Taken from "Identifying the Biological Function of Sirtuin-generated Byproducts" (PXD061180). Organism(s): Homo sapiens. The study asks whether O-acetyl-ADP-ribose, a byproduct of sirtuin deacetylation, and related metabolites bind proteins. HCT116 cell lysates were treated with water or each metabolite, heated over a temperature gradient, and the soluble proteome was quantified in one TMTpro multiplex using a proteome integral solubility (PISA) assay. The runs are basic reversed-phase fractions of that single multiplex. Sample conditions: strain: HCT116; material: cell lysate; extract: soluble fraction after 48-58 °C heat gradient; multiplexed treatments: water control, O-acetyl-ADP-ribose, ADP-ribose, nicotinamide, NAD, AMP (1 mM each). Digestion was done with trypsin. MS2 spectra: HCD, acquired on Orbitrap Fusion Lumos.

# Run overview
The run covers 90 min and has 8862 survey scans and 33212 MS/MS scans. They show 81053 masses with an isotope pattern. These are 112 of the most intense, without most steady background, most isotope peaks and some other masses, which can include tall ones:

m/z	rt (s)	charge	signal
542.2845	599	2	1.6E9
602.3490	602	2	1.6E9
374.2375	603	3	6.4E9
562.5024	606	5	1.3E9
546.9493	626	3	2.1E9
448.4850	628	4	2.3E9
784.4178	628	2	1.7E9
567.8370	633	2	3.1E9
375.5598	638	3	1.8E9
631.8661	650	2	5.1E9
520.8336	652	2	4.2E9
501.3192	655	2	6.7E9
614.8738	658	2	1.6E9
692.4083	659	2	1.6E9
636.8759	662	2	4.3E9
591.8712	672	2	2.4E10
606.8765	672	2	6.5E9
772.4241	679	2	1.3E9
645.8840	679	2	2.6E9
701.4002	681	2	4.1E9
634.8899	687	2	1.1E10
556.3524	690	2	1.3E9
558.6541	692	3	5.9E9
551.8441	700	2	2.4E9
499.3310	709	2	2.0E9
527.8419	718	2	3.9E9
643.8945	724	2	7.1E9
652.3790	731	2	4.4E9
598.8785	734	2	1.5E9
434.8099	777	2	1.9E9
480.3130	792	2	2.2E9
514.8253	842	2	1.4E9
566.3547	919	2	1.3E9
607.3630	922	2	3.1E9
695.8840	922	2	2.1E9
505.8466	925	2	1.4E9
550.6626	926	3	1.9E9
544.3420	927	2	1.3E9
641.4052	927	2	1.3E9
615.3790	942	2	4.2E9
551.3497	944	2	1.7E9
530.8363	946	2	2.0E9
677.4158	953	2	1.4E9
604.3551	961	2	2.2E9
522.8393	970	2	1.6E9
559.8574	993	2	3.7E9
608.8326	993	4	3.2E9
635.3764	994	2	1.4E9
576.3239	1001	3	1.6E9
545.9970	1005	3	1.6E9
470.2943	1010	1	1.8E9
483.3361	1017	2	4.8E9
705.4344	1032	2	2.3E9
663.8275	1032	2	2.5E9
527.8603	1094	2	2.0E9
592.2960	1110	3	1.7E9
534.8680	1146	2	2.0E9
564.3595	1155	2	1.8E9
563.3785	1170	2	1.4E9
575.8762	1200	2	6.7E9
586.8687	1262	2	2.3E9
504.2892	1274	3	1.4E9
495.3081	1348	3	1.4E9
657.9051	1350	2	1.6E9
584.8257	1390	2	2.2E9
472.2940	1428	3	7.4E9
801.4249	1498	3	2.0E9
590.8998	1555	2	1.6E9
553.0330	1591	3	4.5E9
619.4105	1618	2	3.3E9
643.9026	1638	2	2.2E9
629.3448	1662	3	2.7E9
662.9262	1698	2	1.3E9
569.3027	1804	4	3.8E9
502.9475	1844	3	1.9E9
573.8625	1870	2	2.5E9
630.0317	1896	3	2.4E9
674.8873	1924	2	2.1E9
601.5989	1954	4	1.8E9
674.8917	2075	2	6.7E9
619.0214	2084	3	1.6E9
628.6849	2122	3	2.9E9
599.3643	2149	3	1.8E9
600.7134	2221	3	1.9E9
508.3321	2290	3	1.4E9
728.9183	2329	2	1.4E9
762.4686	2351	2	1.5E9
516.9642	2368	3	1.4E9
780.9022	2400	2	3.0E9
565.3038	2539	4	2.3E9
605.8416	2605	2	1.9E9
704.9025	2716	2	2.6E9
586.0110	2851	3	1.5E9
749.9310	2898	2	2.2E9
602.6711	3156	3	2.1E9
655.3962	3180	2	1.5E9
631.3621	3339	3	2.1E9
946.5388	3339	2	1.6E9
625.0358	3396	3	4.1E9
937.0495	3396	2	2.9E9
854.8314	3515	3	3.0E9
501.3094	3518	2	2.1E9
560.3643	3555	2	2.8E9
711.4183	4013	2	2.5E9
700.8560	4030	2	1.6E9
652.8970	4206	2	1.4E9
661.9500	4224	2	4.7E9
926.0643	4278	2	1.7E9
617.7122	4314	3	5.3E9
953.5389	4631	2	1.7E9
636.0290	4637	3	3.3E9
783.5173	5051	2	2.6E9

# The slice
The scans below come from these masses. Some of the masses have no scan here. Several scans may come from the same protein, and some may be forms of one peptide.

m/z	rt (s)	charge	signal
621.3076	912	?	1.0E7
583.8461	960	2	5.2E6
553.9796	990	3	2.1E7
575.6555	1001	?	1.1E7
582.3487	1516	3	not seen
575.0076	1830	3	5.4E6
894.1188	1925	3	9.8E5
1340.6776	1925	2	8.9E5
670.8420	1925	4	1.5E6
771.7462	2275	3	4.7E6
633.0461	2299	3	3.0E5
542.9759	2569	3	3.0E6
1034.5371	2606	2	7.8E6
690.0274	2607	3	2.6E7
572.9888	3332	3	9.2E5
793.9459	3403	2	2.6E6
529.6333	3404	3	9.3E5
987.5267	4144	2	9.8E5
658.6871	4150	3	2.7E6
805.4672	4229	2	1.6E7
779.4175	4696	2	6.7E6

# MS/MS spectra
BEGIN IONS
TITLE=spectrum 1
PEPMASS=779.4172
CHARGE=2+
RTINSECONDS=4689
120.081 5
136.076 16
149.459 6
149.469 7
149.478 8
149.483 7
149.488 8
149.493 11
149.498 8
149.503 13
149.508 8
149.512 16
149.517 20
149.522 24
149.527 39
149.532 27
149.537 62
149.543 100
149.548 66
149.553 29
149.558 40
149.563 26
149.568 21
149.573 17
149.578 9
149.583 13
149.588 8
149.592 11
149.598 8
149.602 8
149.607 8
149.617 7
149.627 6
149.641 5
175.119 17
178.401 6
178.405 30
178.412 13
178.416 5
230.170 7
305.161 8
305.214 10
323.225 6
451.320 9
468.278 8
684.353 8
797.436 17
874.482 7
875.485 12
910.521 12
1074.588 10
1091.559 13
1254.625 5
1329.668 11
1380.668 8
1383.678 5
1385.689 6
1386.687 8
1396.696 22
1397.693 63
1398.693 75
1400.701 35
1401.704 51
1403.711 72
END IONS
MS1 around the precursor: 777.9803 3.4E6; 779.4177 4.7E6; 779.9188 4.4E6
ID: not identified

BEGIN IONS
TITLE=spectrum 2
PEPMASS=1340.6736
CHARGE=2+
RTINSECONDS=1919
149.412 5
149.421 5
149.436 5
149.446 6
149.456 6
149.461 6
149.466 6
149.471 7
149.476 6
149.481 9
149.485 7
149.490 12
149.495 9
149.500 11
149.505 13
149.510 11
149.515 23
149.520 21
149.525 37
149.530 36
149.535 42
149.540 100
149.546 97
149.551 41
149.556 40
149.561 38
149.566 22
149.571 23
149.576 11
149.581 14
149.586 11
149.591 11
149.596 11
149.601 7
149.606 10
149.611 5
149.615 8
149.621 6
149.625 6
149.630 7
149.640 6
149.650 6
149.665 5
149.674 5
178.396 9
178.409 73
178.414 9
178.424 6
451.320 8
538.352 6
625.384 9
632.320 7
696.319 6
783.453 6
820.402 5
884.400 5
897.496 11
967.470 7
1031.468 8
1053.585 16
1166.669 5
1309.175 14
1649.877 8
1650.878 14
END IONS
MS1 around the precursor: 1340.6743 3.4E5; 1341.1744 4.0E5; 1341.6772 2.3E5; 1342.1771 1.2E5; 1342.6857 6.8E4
ID: [TMTpro]-M[Oxidation]EDTSFPSGGNAIGVNSASSK[TMTpro] (high, 90%)
Source protein: Protein enabled homolog (ENAH, Q8N8S7)
Annotation: 451.320 = y1; 538.352 = y2; 625.384 = y3; 783.453 = y5; 897.496 = y6; 1053.585 = y8; 1166.669 = y9; 1649.877 = y15; 696.319 = b3; 884.400 = b5; 1031.468 = b6; 632.320 = b3-CH4SO; 820.402 = b5-CH4SO; 967.470 = b6-CH4SO; 1650.878 = y15 13C

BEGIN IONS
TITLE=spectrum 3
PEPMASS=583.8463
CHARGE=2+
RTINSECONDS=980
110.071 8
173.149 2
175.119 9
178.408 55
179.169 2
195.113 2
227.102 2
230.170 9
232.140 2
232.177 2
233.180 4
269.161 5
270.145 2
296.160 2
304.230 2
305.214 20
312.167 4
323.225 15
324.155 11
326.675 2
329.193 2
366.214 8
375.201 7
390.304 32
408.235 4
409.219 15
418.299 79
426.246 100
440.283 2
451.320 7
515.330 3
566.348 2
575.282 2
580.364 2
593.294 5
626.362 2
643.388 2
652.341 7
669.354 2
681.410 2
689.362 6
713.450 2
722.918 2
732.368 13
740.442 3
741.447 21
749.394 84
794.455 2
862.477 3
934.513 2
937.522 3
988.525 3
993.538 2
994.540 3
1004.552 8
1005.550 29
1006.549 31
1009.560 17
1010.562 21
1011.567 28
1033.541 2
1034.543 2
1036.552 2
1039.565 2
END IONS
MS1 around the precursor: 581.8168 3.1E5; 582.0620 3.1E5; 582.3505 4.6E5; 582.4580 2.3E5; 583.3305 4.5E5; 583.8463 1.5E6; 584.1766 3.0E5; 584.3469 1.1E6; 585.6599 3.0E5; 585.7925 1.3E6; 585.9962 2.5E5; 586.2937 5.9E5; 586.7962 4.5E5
ID: [TMTpro]-IPPEPPGR (very high, 98%)
Source protein: SAP30-binding protein (SAP30BP, Q9UHR5)
Annotation: 175.119 = y1; 232.140 = y2; 329.193 = y3; 426.246 = y4; 652.341 = y6; 326.675 = y6²⁺; 749.394 = y7; 375.201 = y7²⁺; 418.299 = b1; 741.447 = b4; 312.167 = y3-NH3; 408.235 = y4-H2O; 409.219 = y4-NH3; 732.368 = y7-NH3; 390.304 = a1; 713.450 = a4; 195.113 = PP internal; 227.102 = PE internal; 324.155 = PPE internal; 575.282 = PPEPPG internal; 305.214 = intact tag

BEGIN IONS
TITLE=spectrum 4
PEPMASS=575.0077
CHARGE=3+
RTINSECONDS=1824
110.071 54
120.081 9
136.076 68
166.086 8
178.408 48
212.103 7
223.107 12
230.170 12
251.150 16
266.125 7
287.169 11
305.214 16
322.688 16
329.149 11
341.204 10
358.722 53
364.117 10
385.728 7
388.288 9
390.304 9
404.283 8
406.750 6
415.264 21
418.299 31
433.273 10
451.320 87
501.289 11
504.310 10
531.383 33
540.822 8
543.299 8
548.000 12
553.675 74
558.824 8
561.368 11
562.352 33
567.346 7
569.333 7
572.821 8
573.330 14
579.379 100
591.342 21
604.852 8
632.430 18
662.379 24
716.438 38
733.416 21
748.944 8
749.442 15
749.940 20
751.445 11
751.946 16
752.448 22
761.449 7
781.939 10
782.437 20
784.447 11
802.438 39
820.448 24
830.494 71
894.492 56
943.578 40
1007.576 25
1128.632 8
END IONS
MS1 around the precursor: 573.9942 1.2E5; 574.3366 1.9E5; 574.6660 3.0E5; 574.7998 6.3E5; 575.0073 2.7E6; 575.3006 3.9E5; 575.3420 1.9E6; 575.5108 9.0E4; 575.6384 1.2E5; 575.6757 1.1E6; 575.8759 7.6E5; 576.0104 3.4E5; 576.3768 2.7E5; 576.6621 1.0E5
ID: [TMTpro]-IITM[Oxidation]DLHQK[TMTpro] (high, 90%); or [TMTpro]-LITM[Oxidation]DLHQK[TMTpro] (very low, 5%)
Leucine and isoleucine cannot be told apart here.
Source protein: Phosphoribosyl pyrophosphate synthase-associated protein 1 (PRPSAP1, Q14558) (or a close relative)
Annotation, assuming the first: 451.320 = y1; 579.379 = y2; 716.438 = y3; 358.722 = y3²⁺; 415.264 = y4²⁺; 418.299 = b1; 531.383 = b2; 632.430 = b3; 894.492 = b5; 1007.576 = b6; 572.821 = b7²⁺; 561.368 = y2-H2O; 562.352 = y2-NH3; 406.750 = y4-NH3²⁺; 1128.632 = y7-CH4SO; 761.449 = b4-H2O; 830.494 = b5-CH4SO; 943.578 = b6-CH4SO; 390.304 = a1; 553.675 = precursor-CH4SO³⁺; 569.333 = precursor-NH3³⁺; 251.150 = LH internal; 266.125 = HQ internal; 364.117 = TM[Oxidation]D internal; 110.071 = Imm-H; 305.214 = intact tag

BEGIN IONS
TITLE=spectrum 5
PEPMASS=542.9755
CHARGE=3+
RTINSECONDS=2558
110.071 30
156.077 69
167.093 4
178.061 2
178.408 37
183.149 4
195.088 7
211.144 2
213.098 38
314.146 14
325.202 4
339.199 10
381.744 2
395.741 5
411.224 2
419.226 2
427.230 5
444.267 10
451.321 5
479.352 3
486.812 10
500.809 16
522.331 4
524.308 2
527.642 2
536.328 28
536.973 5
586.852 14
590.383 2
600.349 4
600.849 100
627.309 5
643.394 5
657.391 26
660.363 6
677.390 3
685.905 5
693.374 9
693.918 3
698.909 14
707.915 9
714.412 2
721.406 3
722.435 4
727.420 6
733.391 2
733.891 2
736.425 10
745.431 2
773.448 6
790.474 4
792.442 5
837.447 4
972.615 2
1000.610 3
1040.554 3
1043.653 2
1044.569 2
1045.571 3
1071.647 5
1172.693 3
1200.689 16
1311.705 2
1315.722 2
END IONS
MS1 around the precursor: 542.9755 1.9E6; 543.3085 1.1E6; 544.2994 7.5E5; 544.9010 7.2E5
ID: [TMTpro]-RSELPIAELTGH (very high, 99%)
Source protein: WD repeat-containing protein 26 (WDR26, Q9H7D7)
Annotation: 156.077 = y1; 213.098 = y2; 314.146 = y3; 427.230 = y4; 627.309 = y6; 837.447 = y8; 419.226 = y8²⁺; 677.390 = b3; 339.199 = b3²⁺; 790.474 = b4; 395.741 = b4²⁺; 444.267 = b5²⁺; 1000.610 = b6; 500.809 = b6²⁺; 1071.647 = b7; 536.328 = b7²⁺; 1200.689 = b8; 600.849 = b8²⁺; 657.391 = b9²⁺; 707.915 = b10²⁺; 736.425 = b11²⁺; 195.088 = y2-H2O; 660.363 = b3-NH3; 773.448 = b4-NH3; 698.909 = b10-H2O²⁺; 727.420 = b11-H2O²⁺; 972.615 = a6; 1043.653 = a7; 1172.693 = a8; 536.973 = precursor-H2O³⁺; 183.149 = LP-CO internal; 211.144 = LP internal; 411.224 = PIAE internal; 524.308 = PIAEL internal; 110.071 = Imm-H

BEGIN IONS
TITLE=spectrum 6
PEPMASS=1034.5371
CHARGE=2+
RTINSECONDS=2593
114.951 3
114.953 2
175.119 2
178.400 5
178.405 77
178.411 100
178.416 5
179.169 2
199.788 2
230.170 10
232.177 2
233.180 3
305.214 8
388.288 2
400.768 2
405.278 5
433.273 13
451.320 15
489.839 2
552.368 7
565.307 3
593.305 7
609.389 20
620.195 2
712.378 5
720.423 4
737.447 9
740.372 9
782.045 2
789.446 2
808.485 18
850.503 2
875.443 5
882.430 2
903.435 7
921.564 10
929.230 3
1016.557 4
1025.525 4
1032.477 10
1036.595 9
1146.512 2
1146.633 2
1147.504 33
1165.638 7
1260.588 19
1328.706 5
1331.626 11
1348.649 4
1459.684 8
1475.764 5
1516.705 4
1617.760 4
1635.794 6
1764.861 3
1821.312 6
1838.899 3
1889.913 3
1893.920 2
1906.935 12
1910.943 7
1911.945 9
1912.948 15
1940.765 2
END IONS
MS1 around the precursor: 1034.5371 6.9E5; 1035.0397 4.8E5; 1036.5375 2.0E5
ID: [TMTpro]-QC[Carbamidomethyl]FYEDIAQGTK[TMTpro] (very high, 99%)
Source protein: Transmembrane emp24 domain-containing protein 7 (TMED7, Q9Y3B3) (or a close relative)
Annotation: 451.320 = y1; 552.368 = y2; 609.389 = y3; 737.447 = y4; 808.485 = y5; 921.564 = y6; 1036.595 = y7; 1165.638 = y8; 1328.706 = y9; 1475.764 = y10; 1635.794 = y11; 433.273 = b1; 593.305 = b2; 740.372 = b3; 903.435 = b4; 1032.477 = b5; 1147.504 = b6; 1260.588 = b7; 1331.626 = b8; 1459.684 = b9; 1516.705 = b10; 1617.760 = b11; 720.423 = y4-NH3; 405.278 = a1; 565.307 = a2; 712.378 = a3; 875.443 = a4; 1025.525 = precursor-H2O²⁺; 305.214 = intact tag

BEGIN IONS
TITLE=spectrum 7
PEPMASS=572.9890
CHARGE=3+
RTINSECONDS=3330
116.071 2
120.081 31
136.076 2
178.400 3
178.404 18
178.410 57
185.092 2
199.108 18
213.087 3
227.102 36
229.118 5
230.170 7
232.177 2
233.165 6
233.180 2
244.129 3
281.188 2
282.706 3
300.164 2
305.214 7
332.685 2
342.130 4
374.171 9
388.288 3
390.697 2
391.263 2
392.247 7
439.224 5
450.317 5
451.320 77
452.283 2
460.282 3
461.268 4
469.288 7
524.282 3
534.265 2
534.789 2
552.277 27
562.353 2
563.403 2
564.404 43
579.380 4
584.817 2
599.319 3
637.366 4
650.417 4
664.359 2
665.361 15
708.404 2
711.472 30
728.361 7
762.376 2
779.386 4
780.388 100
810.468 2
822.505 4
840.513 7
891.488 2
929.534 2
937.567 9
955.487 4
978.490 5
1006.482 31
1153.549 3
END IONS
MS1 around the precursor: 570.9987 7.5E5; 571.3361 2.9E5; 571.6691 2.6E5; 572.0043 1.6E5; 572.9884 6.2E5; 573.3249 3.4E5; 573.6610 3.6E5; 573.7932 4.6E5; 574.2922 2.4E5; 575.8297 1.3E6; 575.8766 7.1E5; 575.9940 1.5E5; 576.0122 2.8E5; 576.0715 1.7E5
ID: [TMTpro]-SC[Carbamidomethyl]LDPEFLK[TMTpro] (very high, 99%)
Source protein: Rho guanine nucleotide exchange factor 17 (ARHGEF17, Q96PE2)
Annotation: 451.320 = y1; 564.404 = y2; 282.706 = y2²⁺; 711.472 = y3; 840.513 = y4; 937.567 = y5; 469.288 = y5²⁺; 392.247 = b1; 552.277 = b2; 665.361 = b3; 780.388 = b4; 1006.482 = b6; 1153.549 = b7; 822.505 = y4-H2O; 460.282 = y5-H2O²⁺; 534.265 = b2-H2O; 762.376 = b4-H2O; 524.282 = a2; 637.366 = a3; 978.490 = a6; 185.092 = DP-CO internal; 199.108 = PE-CO internal; 213.087 = DP internal; 227.102 = PE internal; 229.118 = LD internal; 342.130 = DPE internal; 374.171 = PEF internal; 120.081 = Imm-F; 305.214 = intact tag

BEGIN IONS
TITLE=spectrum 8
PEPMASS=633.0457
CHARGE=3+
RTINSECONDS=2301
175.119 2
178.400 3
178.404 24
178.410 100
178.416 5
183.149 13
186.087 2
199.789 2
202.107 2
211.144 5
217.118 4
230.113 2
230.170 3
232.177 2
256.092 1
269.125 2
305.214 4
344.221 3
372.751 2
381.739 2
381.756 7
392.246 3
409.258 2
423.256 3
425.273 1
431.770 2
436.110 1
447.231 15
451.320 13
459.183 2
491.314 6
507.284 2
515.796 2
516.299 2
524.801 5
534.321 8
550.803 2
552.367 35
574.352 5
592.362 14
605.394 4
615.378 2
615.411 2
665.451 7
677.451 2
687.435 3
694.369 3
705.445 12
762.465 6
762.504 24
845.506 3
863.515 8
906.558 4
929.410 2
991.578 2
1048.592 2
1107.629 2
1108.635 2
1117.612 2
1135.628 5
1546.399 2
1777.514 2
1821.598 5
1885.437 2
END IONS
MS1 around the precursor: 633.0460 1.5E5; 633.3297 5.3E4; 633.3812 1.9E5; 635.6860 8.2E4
ID: [TMTpro]-SVTLGTQGSPITK[TMTpro] (very high, 99%)
Source protein: Rho guanine nucleotide exchange factor 17 (ARHGEF17, Q96PE2)
Annotation: 451.320 = y1; 552.367 = y2; 665.451 = y3; 762.504 = y4; 381.756 = y4²⁺; 425.273 = y5²⁺; 906.558 = y6; 392.246 = b1; 491.314 = b2; 592.362 = b3; 705.445 = b4; 762.465 = b5; 863.515 = b6; 991.578 = b7; 1048.592 = b8; 1135.628 = b9; 372.751 = y4-H2O²⁺; 574.352 = b3-H2O; 687.435 = b4-H2O; 845.506 = b6-H2O; 1117.612 = b9-H2O; 677.451 = a4; 1107.629 = a9; 305.214 = intact tag; 1108.635 = a9 13C

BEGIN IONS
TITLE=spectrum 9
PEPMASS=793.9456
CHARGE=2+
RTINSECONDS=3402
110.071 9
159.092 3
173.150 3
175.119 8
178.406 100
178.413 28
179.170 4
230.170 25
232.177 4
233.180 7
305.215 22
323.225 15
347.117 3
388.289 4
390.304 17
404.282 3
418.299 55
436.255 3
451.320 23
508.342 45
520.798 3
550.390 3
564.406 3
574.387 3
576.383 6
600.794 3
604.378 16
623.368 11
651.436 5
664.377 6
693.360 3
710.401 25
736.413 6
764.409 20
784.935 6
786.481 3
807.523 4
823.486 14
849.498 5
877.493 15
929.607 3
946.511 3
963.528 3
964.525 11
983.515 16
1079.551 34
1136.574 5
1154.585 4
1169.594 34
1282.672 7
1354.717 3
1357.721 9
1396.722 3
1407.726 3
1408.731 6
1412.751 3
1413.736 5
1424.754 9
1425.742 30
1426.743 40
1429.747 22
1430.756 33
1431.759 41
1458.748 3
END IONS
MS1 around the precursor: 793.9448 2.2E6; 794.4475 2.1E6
ID: [TMTpro]-LWC[Carbamidomethyl]LSDGK[TMTpro] (very high, 99%)
Source protein: WD repeat-containing protein 26 (WDR26, Q9H7D7)
Annotation: 451.320 = y1; 508.342 = y2; 623.368 = y3; 710.401 = y4; 823.486 = y5; 983.515 = y6; 1169.594 = y7; 418.299 = b1; 604.378 = b2; 764.409 = b3; 877.493 = b4; 964.525 = b5; 1079.551 = b6; 1136.574 = b7; 946.511 = b5-H2O; 390.304 = a1; 576.383 = a2; 736.413 = a3; 849.498 = a4; 784.935 = precursor-H2O²⁺; 347.117 = WC[Carbamidomethyl] internal; 159.092 = Imm-W; 305.215 = intact tag

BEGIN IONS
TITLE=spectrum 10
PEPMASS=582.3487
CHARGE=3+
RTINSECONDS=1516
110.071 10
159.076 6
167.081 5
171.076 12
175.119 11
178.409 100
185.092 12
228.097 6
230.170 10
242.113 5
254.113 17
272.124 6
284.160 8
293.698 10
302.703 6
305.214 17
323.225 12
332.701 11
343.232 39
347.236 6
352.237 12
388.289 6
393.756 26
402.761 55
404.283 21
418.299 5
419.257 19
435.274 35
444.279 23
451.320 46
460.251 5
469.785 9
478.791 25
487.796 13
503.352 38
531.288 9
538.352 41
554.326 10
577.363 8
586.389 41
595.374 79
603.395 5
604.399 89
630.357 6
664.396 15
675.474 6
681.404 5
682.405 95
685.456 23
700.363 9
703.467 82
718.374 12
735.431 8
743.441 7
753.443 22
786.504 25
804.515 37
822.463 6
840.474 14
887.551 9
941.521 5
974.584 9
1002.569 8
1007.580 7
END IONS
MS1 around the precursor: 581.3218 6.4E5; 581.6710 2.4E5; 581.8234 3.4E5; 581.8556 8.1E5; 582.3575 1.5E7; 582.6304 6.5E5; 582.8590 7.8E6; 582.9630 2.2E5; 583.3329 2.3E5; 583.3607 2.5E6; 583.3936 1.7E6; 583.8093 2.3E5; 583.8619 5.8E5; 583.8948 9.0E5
ID: [TMTpro]-VVTVTTSASGSK[TMTpro] (very high, 99%)
Source protein: SAP30-binding protein (SAP30BP, Q9UHR5)
Annotation: 451.320 = y1; 538.352 = y2; 595.374 = y3; 682.405 = y4; 753.443 = y5; 840.474 = y6; 941.521 = y7; 404.283 = b1; 503.352 = b2; 604.399 = b3; 703.467 = b4; 804.515 = b5; 577.363 = y3-H2O; 664.396 = y4-H2O; 332.701 = y4-H2O²⁺; 735.431 = y5-H2O; 822.463 = y6-H2O; 586.389 = b3-H2O; 685.456 = b4-H2O; 786.504 = b5-H2O; 887.551 = b6-H2O; 974.584 = b7-H2O; 675.474 = a4; 159.076 = SA internal; 305.214 = intact tag

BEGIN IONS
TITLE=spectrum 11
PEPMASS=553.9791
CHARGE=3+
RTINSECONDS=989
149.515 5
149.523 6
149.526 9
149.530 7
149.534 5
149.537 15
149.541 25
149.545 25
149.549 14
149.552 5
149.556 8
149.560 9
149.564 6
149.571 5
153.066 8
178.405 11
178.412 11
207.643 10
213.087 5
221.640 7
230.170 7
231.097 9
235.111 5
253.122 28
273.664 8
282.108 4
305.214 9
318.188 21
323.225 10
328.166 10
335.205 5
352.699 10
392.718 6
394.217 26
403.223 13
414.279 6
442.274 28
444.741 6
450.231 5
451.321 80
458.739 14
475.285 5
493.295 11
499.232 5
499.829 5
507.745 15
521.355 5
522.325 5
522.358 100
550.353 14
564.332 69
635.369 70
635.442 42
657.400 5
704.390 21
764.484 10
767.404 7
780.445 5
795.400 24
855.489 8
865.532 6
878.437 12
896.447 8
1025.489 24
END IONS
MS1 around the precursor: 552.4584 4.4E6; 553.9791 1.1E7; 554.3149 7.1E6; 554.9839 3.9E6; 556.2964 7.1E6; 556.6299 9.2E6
ID: [TMTpro]-STAAC[Carbamidomethyl]TELAK[TMTpro] (very high, 99%)
Source protein: Phosphoribosyl pyrophosphate synthase-associated protein 1 (PRPSAP1, Q14558)
Annotation: 451.321 = y1; 522.358 = y2; 635.442 = y3; 764.484 = y4; 865.532 = y5; 493.295 = b2; 564.332 = b3; 635.369 = b4; 795.400 = b5; 896.447 = b6; 1025.489 = b7; 475.285 = b2-H2O; 878.437 = b6-H2O; 767.404 = a5; 213.087 = TE-H2O internal; 231.097 = TE internal; 305.214 = intact tag

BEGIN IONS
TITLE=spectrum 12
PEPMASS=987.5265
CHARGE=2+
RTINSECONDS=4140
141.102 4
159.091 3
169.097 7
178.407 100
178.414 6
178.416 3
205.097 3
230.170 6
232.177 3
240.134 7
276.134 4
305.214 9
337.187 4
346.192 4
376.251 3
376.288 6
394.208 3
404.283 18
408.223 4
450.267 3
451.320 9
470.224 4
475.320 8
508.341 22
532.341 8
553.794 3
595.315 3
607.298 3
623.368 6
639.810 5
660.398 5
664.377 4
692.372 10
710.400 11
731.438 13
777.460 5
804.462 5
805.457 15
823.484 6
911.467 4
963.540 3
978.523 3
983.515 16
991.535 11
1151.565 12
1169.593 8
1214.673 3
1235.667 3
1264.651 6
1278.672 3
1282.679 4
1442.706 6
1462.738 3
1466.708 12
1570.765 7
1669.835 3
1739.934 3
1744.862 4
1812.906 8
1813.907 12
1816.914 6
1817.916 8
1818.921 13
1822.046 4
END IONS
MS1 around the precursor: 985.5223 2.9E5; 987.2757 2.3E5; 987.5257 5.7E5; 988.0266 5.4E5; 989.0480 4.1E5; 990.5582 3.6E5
Compared with scan 9, this peptide measures about 387.16 Da heavier. The peaks in common include that scan's y1, y2, y3, y4, y5, y6 and y7. Shifted by that mass: scan 9's b1 to 805.457 (b4 here), b2 to 991.535 (b5 here), b3 to 1151.565 (b6 here), b4 to 1264.651 (b7 here), b6 to 1466.708 (b9 here).
ID: [TMTpro]-VQC[Carbamidomethyl]LWC[Carbamidomethyl]LSDGK[TMTpro] (very high, 99%)
Source protein: WD repeat-containing protein 26 (WDR26, Q9H7D7)
Annotation: 451.320 = y1; 508.341 = y2; 623.368 = y3; 710.400 = y4; 823.484 = y5; 983.515 = y6; 1169.593 = y7; 1282.679 = y8; 1442.706 = y9; 1570.765 = y10; 404.283 = b1; 532.341 = b2; 692.372 = b3; 805.457 = b4; 991.535 = b5; 1151.565 = b6; 1264.651 = b7; 1466.708 = b9; 376.288 = a1; 664.377 = a3; 777.460 = a4; 963.540 = a5; 978.523 = precursor-H2O²⁺; 159.091 = Imm-W; 305.214 = intact tag

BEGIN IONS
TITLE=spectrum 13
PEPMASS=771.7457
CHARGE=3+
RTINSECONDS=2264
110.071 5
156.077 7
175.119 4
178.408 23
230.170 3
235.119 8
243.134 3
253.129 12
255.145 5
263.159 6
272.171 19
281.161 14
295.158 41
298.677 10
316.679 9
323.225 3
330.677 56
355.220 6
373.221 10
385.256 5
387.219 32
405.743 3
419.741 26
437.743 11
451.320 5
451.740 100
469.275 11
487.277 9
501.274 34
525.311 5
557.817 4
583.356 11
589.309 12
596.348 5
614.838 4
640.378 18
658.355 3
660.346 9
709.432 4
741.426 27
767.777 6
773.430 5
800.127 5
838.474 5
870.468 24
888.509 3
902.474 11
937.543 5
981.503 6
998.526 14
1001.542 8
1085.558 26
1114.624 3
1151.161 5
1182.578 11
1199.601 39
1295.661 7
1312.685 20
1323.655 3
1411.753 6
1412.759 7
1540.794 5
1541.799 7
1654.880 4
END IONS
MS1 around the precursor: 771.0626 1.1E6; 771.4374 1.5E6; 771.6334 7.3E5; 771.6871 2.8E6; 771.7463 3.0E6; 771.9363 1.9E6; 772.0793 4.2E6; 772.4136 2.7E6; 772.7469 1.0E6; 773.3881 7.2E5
ID: [TMTpro]-M[Oxidation]HALEVLNSQETGPTLPR (very high, 99%)
Source protein: Protein enabled homolog (ENAH, Q8N8S7)
Annotation: 175.119 = y1; 272.171 = y2; 385.256 = y3; 583.356 = y5; 640.378 = y6; 741.426 = y7; 870.468 = y8; 998.526 = y9; 1085.558 = y10; 1199.601 = y11; 1312.685 = y12; 1411.753 = y13; 1540.794 = y14; 589.309 = b2; 295.158 = b2²⁺; 660.346 = b3; 330.677 = b3²⁺; 773.430 = b4; 387.219 = b4²⁺; 902.474 = b5; 451.740 = b5²⁺; 1001.542 = b6; 501.274 = b6²⁺; 1114.624 = b7; 557.817 = b7²⁺; 614.838 = b8²⁺; 658.355 = b9²⁺; 255.145 = y2-NH3; 469.275 = y4-NH3; 981.503 = y9-NH3; 1182.578 = y11-NH3; 1295.661 = y12-NH3; 525.311 = b2-CH4SO; 596.348 = b3-CH4SO; 709.432 = b4-CH4SO; 838.474 = b5-CH4SO; 937.543 = b6-CH4SO; 243.134 = LE internal; 110.071 = Imm-H; 1412.759 = y13 13C; 1541.799 = y14 13C

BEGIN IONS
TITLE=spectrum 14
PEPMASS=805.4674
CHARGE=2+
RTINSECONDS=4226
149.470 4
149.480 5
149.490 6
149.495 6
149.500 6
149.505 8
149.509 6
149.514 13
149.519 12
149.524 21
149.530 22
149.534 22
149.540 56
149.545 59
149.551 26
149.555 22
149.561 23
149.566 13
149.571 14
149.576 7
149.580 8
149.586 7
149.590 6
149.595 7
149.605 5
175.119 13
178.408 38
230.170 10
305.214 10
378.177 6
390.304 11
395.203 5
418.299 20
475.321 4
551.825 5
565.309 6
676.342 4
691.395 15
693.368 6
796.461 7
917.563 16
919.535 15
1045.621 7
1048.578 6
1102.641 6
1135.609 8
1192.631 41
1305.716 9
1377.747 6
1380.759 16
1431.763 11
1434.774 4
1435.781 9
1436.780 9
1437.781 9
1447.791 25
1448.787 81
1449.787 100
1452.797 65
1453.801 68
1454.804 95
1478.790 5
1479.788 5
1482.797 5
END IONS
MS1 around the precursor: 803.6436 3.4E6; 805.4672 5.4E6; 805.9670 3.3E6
ID: [TMTpro]-LGSELIQGLGYR (very high, 99%)
Source protein: Cell surface hyaluronidase CEMIP2 (CEMIP2, Q9UHN6)
Annotation: 175.119 = y1; 395.203 = y3; 565.309 = y5; 693.368 = y6; 919.535 = y8; 1048.578 = y9; 1135.609 = y10; 1192.631 = y11; 418.299 = b1; 475.321 = b2; 691.395 = b4; 917.563 = b6; 1045.621 = b7; 1102.641 = b8; 378.177 = y3-NH3; 676.342 = y6-NH3; 390.304 = a1; 796.461 = precursor-H2O²⁺; 305.214 = intact tag

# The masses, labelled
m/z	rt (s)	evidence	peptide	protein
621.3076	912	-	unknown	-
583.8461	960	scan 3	[TMTpro]-IPPEPPGR	SAP30BP
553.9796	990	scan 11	[TMTpro]-STAAC[Carbamidomethyl]TELAK[TMTpro]	PRPSAP1
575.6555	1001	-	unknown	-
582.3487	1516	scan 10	[TMTpro]-VVTVTTSASGSK[TMTpro]	SAP30BP
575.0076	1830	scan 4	[TMTpro]-IITM[Oxidation]DLHQK[TMTpro]	PRPSAP1 (or a close relative)
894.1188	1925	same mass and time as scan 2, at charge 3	[TMTpro]-M[Oxidation]EDTSFPSGGNAIGVNSASSK[TMTpro]	ENAH
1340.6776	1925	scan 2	[TMTpro]-M[Oxidation]EDTSFPSGGNAIGVNSASSK[TMTpro]	ENAH
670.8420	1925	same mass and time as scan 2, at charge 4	[TMTpro]-M[Oxidation]EDTSFPSGGNAIGVNSASSK[TMTpro]	ENAH
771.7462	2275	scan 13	[TMTpro]-M[Oxidation]HALEVLNSQETGPTLPR	ENAH
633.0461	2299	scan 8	[TMTpro]-SVTLGTQGSPITK[TMTpro]	ARHGEF17
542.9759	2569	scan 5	[TMTpro]-RSELPIAELTGH	WDR26
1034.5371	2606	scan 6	[TMTpro]-QC[Carbamidomethyl]FYEDIAQGTK[TMTpro]	TMED7 (or a close relative)
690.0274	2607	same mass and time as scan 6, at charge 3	[TMTpro]-QC[Carbamidomethyl]FYEDIAQGTK[TMTpro]	TMED7 (or a close relative)
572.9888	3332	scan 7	[TMTpro]-SC[Carbamidomethyl]LDPEFLK[TMTpro]	ARHGEF17
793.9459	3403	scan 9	[TMTpro]-LWC[Carbamidomethyl]LSDGK[TMTpro]	WDR26
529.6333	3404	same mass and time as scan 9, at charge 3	[TMTpro]-LWC[Carbamidomethyl]LSDGK[TMTpro]	WDR26
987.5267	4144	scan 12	[TMTpro]-VQC[Carbamidomethyl]LWC[Carbamidomethyl]LSDGK[TMTpro]	WDR26
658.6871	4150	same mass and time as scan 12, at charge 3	[TMTpro]-VQC[Carbamidomethyl]LWC[Carbamidomethyl]LSDGK[TMTpro]	WDR26
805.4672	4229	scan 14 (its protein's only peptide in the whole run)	[TMTpro]-LGSELIQGLGYR	CEMIP2 (rests on one peptide)
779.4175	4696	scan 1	unknown	-

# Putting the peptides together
- Scans 2 and 13: 2 peptides of Protein enabled homolog (ENAH, Q8N8S7). These scans cover residues 105-122 and 407-427 of its 591 residues.
- Scans 3 and 10: 2 peptides of SAP30-binding protein (SAP30BP, Q9UHR5). These scans cover residues 119-126 and 281-292 of its 308 residues.
- Scans 4 and 11: 2 peptides of Phosphoribosyl pyrophosphate synthase-associated protein 1 (PRPSAP1, Q14558). These scans cover residues 15-24 and 130-138 of its 356 residues. 1 of the peptides could also come from a close relative.
- Scans 5, 9 and 12: 3 peptides of WD repeat-containing protein 26 (WDR26, Q9H7D7). These scans cover residues 488-498 and 601-612 of its 661 residues.
- Scans 7 and 8: 2 peptides of Rho guanine nucleotide exchange factor 17 (ARHGEF17, Q96PE2). These scans cover residues 1478-1486 and 1811-1823 of its 2063 residues.